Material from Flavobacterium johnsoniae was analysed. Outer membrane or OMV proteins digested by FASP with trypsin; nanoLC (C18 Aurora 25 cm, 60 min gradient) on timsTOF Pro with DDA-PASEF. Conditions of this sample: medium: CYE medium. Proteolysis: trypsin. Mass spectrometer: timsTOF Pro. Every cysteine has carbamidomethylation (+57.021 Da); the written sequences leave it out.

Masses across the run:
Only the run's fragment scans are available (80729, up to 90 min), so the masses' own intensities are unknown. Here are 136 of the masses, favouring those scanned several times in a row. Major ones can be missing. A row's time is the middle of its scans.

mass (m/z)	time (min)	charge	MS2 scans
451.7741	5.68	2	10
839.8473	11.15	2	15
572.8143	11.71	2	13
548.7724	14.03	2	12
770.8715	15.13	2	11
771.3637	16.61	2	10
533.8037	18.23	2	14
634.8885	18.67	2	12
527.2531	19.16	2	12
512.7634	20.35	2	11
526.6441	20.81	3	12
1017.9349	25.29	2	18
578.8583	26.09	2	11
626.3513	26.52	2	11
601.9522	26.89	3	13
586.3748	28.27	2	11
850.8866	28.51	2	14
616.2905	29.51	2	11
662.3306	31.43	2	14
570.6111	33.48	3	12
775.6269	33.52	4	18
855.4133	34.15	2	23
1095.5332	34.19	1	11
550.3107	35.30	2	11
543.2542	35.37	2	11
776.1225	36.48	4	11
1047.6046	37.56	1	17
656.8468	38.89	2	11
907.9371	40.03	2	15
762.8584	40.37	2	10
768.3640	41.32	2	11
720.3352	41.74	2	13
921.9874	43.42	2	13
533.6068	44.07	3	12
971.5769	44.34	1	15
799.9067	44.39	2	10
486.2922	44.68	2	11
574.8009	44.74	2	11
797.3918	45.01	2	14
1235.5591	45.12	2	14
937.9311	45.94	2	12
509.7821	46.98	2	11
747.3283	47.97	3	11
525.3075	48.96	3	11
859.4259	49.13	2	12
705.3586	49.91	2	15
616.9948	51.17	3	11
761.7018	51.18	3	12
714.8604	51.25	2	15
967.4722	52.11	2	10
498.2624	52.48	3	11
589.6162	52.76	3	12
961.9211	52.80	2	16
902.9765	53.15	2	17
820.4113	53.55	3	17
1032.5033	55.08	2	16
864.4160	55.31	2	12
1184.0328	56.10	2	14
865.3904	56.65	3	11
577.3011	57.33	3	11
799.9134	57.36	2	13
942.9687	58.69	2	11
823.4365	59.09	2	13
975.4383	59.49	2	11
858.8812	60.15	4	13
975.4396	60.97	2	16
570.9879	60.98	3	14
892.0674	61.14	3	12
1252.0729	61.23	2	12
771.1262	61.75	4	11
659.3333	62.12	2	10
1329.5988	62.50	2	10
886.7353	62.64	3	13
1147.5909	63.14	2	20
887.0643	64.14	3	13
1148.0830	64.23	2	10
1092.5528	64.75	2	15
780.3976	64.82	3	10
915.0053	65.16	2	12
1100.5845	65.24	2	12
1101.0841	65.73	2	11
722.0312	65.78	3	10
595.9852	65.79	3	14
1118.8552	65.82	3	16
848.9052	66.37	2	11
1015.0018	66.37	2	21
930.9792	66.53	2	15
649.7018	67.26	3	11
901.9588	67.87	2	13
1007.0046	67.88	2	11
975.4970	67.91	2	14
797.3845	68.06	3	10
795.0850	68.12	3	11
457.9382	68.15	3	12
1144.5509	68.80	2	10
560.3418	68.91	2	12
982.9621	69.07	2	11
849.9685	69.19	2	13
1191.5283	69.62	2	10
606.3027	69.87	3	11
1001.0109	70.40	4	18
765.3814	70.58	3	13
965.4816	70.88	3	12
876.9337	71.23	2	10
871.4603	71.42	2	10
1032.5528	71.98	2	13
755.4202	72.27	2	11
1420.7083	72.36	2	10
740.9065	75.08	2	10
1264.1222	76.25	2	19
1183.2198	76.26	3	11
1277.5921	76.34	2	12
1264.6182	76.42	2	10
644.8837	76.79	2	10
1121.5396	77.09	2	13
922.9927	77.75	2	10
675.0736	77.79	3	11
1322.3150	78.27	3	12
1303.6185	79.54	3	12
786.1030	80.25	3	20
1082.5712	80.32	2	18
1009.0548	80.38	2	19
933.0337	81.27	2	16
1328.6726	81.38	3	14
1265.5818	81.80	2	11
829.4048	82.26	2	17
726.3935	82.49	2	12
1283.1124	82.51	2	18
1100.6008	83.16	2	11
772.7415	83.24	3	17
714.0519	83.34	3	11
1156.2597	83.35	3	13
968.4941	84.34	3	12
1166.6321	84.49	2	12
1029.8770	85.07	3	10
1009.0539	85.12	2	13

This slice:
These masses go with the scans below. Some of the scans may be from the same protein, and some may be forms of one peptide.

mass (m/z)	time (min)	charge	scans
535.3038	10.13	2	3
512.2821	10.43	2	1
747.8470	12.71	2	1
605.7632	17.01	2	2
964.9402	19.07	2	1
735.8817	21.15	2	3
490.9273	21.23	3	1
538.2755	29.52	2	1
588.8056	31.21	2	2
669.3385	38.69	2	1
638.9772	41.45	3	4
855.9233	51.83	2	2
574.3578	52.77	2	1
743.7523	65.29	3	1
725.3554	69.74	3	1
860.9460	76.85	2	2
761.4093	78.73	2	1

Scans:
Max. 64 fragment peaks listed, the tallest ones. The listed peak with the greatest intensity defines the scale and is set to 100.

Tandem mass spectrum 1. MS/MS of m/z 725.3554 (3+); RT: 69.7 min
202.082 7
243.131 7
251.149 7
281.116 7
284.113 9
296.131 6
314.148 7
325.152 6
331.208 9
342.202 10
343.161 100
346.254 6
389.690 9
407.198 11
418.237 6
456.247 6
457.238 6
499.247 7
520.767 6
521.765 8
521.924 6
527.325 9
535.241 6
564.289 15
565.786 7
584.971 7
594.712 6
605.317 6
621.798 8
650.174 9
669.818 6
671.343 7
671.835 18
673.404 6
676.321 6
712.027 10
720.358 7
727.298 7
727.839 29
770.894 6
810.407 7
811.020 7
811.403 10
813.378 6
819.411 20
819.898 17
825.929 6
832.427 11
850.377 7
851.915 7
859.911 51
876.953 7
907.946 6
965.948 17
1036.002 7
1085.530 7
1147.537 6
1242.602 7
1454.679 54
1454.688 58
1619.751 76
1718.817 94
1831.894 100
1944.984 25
Peaks accounted for: 1831.894 y16, 343.161 b3, 1718.817 y15, 1619.751 y14, 859.911 y15++, 1944.984 y17, 564.289 y10++, 832.427 y7, 342.202 int DII, 331.208 y3, 621.798 y11++, 202.082 a2, 1242.602 y11, 671.343 y12++, 325.152 b3-H2O, 456.247 b4, 907.946 y16-NH3++, 520.767 y9++
Peptide call: NDIIVYDVDSHACIIDGVR - very strong
Source protein: Glycine C-acetyltransferase (SAMN05444388_105165, A0A1M5NXX2)

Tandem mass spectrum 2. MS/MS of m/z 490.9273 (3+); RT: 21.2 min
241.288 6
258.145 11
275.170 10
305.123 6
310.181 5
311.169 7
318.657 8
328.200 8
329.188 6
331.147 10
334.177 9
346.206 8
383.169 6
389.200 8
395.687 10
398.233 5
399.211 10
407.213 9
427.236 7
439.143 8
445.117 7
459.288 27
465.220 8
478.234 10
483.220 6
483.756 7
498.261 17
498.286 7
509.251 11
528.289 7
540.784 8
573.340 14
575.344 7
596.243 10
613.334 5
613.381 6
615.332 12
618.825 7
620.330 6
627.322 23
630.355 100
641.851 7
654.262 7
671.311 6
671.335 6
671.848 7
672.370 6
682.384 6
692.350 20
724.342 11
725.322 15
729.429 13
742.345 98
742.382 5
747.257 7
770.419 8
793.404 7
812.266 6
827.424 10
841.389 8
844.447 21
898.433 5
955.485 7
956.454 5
Peaks accounted for: 630.355 y6, 742.345 b7, 459.288 y4, 627.322 b6, 844.447 y8, 725.322 b7-NH3, 573.340 y5, 729.429 y7, 724.342 b7-H2O, 258.145 y2-NH3, 275.170 y2, 399.211 b4, 827.424 y8-NH3, 498.286 b5, 427.236 int GNRV, 955.485 y9-H2O, 671.848 y12++, 898.433 b9, 613.334 y6-NH3, 956.454 y9-NH3
Peptide call: AGNRVEDVGNAIQK - very strong
Source protein: Methionine aminopeptidase (map, A0A1M5FWJ4)

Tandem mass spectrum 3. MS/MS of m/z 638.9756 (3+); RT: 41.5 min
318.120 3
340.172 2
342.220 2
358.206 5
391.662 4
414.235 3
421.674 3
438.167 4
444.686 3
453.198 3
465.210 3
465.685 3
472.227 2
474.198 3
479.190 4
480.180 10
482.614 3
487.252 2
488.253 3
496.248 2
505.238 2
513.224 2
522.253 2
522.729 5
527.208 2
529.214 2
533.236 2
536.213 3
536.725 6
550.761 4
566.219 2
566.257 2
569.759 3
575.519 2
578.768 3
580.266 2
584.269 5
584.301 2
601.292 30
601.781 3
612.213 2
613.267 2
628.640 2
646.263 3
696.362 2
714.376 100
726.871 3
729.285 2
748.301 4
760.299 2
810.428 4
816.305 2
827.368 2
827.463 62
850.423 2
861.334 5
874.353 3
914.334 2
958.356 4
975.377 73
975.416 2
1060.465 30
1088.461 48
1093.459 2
Peaks accounted for: 714.376 y6, 975.377 b8, 827.463 y7, 1088.461 b9, 1060.465 a9, 601.292 y5, 861.334 b7, 584.269 y5-NH3, 358.206 y3, 810.428 y7-NH3, 958.356 b8-NH3, 479.190 b8-H2O++, 414.235 y7++, 529.214 int HYNN, 487.252 y4, 696.362 y6-H2O, 505.238 int YNNI, 729.285 b6-H2O, 566.219 b5-H2O
Peptide call: TDTEHYNNIILNENPK - strong
Source protein: Hypothetical lipoprotein (Fjoh_4720, A5FAP7)

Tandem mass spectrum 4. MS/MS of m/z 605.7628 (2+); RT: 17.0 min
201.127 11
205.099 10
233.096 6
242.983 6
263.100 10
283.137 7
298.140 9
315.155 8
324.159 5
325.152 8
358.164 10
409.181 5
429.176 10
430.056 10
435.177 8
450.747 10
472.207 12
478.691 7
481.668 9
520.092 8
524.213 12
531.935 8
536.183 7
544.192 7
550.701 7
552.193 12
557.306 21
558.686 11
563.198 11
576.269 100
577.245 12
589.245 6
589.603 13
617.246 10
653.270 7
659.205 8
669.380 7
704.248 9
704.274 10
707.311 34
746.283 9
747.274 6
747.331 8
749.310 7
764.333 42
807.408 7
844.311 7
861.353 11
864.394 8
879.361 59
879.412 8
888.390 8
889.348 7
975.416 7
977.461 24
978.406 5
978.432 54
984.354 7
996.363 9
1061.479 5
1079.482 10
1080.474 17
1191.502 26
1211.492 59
Peaks accounted for: 576.269 y6, 879.361 y9, 978.432 y10, 764.333 y8, 707.311 y7, 472.207 y5-NH3, 861.353 y9-H2O, 205.099 a2, 1079.482 y11, 617.246 b6-H2O, 429.176 b4-H2O, 704.274 b7-H2O, 233.096 b2, 1061.479 y11-H2O
Peptide call: MTVDGMSGNNGK - very strong
Source protein: Hypothetical lipoprotein (Fjoh_4720, A5FAP7)

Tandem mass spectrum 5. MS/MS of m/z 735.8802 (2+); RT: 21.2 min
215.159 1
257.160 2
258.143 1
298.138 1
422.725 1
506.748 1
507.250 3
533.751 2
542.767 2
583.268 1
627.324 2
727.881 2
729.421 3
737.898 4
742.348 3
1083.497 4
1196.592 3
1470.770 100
Same neutral mass as scan 2, in a different charge state and at about the same time. Recurring here: that scan's b6, b7 and y7.
Peaks accounted for: 1083.497 b11, 1196.592 b12, 729.421 y7, 742.348 b7, 533.751 b11-NH3++, 627.324 b6, 257.160 y2-H2O, 258.143 y2-NH3, 422.725 y8++, 506.748 b10++
Peptide call: AGNRVEDVGNAIQK - strong
Source protein: Methionine aminopeptidase (map, A0A1M5FWJ4)

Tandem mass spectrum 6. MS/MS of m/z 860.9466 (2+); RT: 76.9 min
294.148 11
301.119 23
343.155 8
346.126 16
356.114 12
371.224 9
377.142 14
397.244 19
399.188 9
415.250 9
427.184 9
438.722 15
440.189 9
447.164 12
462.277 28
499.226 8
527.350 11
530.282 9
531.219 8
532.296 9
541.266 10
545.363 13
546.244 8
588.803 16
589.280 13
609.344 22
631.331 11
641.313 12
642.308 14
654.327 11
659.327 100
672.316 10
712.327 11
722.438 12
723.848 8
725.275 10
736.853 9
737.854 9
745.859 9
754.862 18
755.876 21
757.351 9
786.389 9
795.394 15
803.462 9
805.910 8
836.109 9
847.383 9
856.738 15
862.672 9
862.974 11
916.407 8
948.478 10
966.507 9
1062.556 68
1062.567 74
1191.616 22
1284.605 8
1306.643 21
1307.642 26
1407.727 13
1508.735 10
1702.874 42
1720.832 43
Peaks accounted for: 659.327 b6, 1062.567 y9, 462.277 y4, 1307.642 y11 M+1, 1191.616 y10, 609.344 y5, 1306.643 y11, 397.244 b4-H2O, 754.862 y13++, 346.126 int TDE, 795.394 y14-H2O++, 641.313 b6-H2O, 722.438 y6, 631.331 a6, 1508.735 y13, 948.478 y8-NH3, 415.250 b4, 745.859 y13-H2O++, 530.282 b5
Peptide call: LVTTDEPENLFAIMK - very strong
Source protein: tRNA-dihydrouridine synthase (SAMN05444388_101874, A0A1M6PXD2)

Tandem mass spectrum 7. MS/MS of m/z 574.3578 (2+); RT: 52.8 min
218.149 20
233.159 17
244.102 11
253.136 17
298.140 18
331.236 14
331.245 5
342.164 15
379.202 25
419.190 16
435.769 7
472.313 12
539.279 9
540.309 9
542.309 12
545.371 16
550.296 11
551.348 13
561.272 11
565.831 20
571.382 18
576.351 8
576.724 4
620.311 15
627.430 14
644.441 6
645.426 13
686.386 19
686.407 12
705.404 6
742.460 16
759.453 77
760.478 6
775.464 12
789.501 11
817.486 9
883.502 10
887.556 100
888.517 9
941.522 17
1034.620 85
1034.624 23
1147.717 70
Peaks accounted for: 887.556 y8, 759.453 y7, 1147.717 precursor, 1034.624 y9, 218.149 y2, 686.386 b6-H2O, 545.371 y5, 331.236 y3, 817.486 b7, 435.769 y8-NH3++, 644.441 y6
Peptide call: IFKDVTLLAK - very strong
Source protein: Hypothetical lipoprotein (Fjoh_4720, A5FAP7)

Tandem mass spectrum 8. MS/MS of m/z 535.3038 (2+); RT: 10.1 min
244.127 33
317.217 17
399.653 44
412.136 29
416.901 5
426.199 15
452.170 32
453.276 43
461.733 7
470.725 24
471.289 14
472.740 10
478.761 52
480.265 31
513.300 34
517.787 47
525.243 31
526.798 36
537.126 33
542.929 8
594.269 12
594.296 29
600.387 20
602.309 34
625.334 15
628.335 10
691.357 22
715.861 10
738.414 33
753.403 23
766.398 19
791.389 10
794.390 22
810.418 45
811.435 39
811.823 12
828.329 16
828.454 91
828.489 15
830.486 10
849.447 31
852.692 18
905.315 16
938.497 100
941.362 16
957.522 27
Peaks accounted for: 938.497 y9-H2O, 828.454 y8, 478.761 y9++, 811.435 y8-NH3, 849.447 b8-NH3, 317.217 y3, 471.289 y5
Peptide call: IQDNKGPLGK - strong
Source protein: Glycine C-acetyltransferase (SAMN05444388_105165, A0A1M5NXX2)

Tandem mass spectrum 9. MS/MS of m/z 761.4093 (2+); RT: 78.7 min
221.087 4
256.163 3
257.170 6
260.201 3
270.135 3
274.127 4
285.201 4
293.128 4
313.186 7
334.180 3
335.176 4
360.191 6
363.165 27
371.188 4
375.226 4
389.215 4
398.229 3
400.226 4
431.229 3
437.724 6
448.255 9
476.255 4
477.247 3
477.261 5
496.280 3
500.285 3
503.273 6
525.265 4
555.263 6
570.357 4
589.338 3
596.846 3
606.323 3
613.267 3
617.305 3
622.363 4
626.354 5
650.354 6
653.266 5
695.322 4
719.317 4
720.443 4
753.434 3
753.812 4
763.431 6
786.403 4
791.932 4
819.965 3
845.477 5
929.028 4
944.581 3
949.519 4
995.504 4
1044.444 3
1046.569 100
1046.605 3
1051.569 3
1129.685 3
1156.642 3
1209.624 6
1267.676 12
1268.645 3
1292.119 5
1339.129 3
Peaks accounted for: 1046.569 y8, 448.255 a5, 313.186 b4, 763.431 y6, 650.354 y5, 1209.624 y9, 503.273 y4, 476.255 b5, 949.519 y7, 256.163 b3, 260.201 y2, 431.229 int IGYP
Peptide call: AAIGYPWIFNEIK - very strong
Source protein: tRNA-dihydrouridine synthase (SAMN05444388_101874, A0A1M6PXD2)

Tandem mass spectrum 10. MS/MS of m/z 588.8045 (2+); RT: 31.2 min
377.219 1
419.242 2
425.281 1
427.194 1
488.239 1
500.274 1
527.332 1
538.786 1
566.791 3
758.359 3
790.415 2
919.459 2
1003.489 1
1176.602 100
Peaks accounted for: 1176.602 precursor, 758.359 b6, 919.459 y7, 790.415 y6, 419.242 y3
Peptide call: TREEIELMR - strong
Source protein: Methionine aminopeptidase (map, A0A1M5FWJ4)

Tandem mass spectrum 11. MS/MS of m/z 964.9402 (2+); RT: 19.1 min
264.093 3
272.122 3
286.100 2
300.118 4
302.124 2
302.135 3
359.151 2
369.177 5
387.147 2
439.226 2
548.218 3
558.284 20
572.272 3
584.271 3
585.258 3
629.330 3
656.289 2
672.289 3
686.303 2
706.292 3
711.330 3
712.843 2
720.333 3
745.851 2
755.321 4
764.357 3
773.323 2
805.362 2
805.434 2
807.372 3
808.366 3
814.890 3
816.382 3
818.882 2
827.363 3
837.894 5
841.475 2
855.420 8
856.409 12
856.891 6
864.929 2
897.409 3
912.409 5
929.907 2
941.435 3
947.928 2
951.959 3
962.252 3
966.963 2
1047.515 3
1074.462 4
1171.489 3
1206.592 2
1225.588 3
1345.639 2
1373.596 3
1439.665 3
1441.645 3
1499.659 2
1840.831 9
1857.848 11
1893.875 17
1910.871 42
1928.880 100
Peaks accounted for: nothing assigned
Peptide call: no confident match

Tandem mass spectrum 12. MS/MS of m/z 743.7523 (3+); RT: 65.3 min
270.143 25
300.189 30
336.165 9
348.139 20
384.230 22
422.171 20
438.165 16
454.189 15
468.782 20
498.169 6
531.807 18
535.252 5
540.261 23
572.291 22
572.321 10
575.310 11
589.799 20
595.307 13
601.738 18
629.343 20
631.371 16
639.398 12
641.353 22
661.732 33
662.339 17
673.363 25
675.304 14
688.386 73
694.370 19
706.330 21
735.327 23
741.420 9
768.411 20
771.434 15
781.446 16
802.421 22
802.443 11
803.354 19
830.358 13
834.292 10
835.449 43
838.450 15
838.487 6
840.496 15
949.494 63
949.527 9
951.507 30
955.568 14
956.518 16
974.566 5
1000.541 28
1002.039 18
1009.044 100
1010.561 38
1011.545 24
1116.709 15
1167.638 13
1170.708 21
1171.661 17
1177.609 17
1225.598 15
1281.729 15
Peaks accounted for: 1009.044 y18++, 688.386 y6, 949.494 y8, 835.449 y7, 300.189 b3, 1000.541 y18-NH3++, 468.782 b9-NH3++, 1177.609 y10, 631.371 y5, 956.518 y17-H2O++, 771.434 b14++, 840.496 b8
Peptide call: IVSTVKPDLVDINFGCPVKK - strong
Source protein: tRNA-dihydrouridine synthase (SAMN05444388_101874, A0A1M6PXD2)

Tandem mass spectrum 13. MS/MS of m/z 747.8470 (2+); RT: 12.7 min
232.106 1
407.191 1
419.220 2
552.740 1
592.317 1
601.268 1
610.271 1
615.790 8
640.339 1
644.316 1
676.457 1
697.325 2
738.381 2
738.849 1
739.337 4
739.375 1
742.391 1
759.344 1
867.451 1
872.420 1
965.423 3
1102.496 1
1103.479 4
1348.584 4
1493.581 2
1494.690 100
Peaks accounted for: 1494.690 precursor, 615.790 y10++, 739.337 precursor-NH3++, 1348.584 b11, 965.423 y8, 697.325 y11++, 610.271 b10++, 644.316 b5, 738.849 precursor-H2O++, 407.191 y3, 601.268 b10-H2O++, 1102.496 y9, 759.344 b6, 872.420 b7
Peptide call: TYKHNDLESMEK - very strong
Source protein: Glycine C-acetyltransferase (SAMN05444388_105165, A0A1M5NXX2)

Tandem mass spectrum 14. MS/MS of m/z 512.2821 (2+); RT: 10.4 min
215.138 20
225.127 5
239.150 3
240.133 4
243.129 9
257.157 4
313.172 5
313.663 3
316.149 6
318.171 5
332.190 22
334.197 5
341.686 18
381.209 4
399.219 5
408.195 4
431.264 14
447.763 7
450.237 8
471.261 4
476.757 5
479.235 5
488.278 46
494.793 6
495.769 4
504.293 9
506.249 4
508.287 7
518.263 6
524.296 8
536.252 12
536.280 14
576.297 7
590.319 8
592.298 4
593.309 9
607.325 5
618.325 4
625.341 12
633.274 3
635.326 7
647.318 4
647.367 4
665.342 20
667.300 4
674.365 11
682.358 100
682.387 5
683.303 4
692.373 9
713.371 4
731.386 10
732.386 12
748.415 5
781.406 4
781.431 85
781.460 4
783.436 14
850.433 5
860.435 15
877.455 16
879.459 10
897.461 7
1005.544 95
Peaks accounted for: 682.358 y7, 781.431 y8, 488.278 y5, 332.190 y3, 215.138 a2, 665.342 y7-NH3, 341.686 y7++, 877.455 b9, 860.435 b9-NH3, 536.280 b5, 431.264 y4, 625.341 y6, 674.365 b7-H2O, 731.386 b8-H2O, 593.309 b6, 692.373 b7, 447.763 y9++, 508.287 a5, 518.263 b5-H2O, 313.172 y6++, 225.127 b2-H2O, 399.219 b4, 471.261 y5-NH3, 381.209 b4-H2O
Peptide call: ELVGHGVGQK - very strong
Source protein: Methionine aminopeptidase (map, A0A1M5FWJ4)

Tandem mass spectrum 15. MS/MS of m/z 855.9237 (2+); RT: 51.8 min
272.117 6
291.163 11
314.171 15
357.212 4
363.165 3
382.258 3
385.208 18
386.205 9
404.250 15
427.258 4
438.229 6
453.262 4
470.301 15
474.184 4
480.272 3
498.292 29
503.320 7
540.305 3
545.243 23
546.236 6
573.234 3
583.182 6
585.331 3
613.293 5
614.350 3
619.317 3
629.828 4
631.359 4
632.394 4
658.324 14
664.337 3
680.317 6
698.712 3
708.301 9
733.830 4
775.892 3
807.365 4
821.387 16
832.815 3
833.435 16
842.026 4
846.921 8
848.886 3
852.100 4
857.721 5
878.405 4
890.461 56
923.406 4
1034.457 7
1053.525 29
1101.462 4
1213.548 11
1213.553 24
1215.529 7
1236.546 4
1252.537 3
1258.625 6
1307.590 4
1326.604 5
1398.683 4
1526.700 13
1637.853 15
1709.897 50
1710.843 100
Peaks accounted for: 1710.843 precursor, 890.461 y9, 498.292 b5, 1053.525 y10, 1213.553 y11, 385.208 b4, 821.387 b7, 833.435 y8, 470.301 a5, 404.250 y4, 314.171 b3, 658.324 b6, 1526.700 y14, 291.163 y3, 846.921 precursor-H2O++, 503.320 y5, 357.212 a4, 1307.590 b12, 878.405 b8, 614.350 y6-NH3
Peptide call: LAEAICYGSDQVISGK - moderate or IAEAICYGSDQVISGK - very weak
Mass alone cannot separate the I and L versions.
Source protein: Aspartate ammonia-lyase (SAMN05444388_104181, A0A1M5MI42)

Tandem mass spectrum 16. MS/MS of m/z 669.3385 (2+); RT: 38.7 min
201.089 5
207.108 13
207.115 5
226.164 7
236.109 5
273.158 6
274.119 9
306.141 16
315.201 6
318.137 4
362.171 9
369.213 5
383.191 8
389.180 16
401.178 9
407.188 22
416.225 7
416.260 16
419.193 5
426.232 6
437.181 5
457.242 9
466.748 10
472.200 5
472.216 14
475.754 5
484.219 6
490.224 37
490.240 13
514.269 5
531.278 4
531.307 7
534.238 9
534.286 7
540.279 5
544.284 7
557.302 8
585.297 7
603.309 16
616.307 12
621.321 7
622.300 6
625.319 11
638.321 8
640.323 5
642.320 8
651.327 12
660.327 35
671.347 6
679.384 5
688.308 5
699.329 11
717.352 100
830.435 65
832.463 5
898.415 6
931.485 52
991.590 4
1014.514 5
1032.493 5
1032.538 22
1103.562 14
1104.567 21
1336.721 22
Peaks accounted for: 717.352 y6, 830.435 y7, 931.485 y8, 490.224 b5-H2O, 660.327 y5, 1032.538 y9, 407.188 b4, 603.309 b6-H2O, 389.180 b4-H2O, 416.260 y3, 306.141 b3, 1103.562 y10, 699.329 y6-H2O, 457.242 y8-H2O++, 642.320 y5-H2O, 621.321 b6, 207.115 a2, 1014.514 y9-H2O, 514.269 y4-NH3
Peptide call: AYATTIGEDIQR - very strong
Source protein: Aspartate ammonia-lyase (SAMN05444388_104181, A0A1M5MI42)

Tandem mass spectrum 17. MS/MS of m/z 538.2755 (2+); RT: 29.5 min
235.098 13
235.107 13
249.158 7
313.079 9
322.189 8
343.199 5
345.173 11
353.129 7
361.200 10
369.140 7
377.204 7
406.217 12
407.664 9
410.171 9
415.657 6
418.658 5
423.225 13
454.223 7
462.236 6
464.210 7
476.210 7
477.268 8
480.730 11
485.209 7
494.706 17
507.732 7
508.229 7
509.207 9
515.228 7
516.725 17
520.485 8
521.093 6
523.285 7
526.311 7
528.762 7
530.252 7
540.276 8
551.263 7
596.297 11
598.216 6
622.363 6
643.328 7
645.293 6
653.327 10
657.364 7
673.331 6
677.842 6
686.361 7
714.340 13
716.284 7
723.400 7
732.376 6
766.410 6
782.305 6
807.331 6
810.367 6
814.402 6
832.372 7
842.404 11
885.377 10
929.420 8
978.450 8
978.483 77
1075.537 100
Peaks accounted for: 1075.537 precursor, 978.483 y9, 714.340 b7, 423.225 b4, 345.173 y3-NH3, 842.404 b8, 596.297 y5, 653.327 y6, 929.420 b9, 766.410 y7, 462.236 b5-H2O, 814.402 a8
Peptide call: PPDLGAYQSK - very strong
Source protein: Hypothetical lipoprotein (Fjoh_4720, A5FAP7)

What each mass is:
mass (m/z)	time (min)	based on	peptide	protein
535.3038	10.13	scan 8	IQDNKGPLGK	Glycine C-acetyltransferase (A0A1M5NXX2)
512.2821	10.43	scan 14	ELVGHGVGQK	map
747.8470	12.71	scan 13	TYKHNDLESMEK	Glycine C-acetyltransferase (A0A1M5NXX2)
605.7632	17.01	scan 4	MTVDGMSGNNGK	Hypothetical lipoprotein (A5FAP7)
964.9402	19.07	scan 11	unknown	-
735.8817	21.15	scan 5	AGNRVEDVGNAIQK	map
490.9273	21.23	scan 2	AGNRVEDVGNAIQK	map
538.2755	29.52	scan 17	PPDLGAYQSK	Hypothetical lipoprotein (A5FAP7)
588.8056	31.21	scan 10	TREEIELMR	map
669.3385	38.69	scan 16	AYATTIGEDIQR	Aspartate ammonia-lyase (A0A1M5MI42)
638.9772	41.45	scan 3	TDTEHYNNIILNENPK	Hypothetical lipoprotein (A5FAP7)
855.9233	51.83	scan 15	LAEAICYGSDQVISGK (I or L uncertain)	Aspartate ammonia-lyase (A0A1M5MI42)
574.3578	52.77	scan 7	IFKDVTLLAK	Hypothetical lipoprotein (A5FAP7)
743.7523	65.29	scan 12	IVSTVKPDLVDINFGCPVKK	tRNA-dihydrouridine synthase (A0A1M6PXD2)
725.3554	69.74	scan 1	NDIIVYDVDSHACIIDGVR	Glycine C-acetyltransferase (A0A1M5NXX2)
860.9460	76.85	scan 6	LVTTDEPENLFAIMK	tRNA-dihydrouridine synthase (A0A1M6PXD2)
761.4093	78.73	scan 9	AAIGYPWIFNEIK	tRNA-dihydrouridine synthase (A0A1M6PXD2)

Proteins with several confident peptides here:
- Scans 1, 8 and 13: 3 peptides of Glycine C-acetyltransferase (SAMN05444388_105165, A0A1M5NXX2). These scans cover residues 9-18, 130-148 and 156-167 of its 419 residues.
- Scans 2, 5, 10 and 14: 3 peptides of Methionine aminopeptidase (map, A0A1M5FWJ4). These scans cover residues 14-22, 147-160 and 172-181 of its 280 residues.
- Scans 3, 4, 7 and 17: 4 peptides of Hypothetical lipoprotein (Fjoh_4720, A5FAP7). These scans cover residues 82-103, 435-450 and 489-498 of its 503 residues.
- Scans 6, 9 and 12: 3 peptides of tRNA-dihydrouridine synthase (SAMN05444388_101874, A0A1M6PXD2). These scans cover residues 87-106, 230-242 and 304-318 of its 330 residues.
- Scans 15 and 16: 2 peptides of Aspartate ammonia-lyase (SAMN05444388_104181, A0A1M5MI42). These scans cover residues 71-86 and 204-215 of its 469 residues.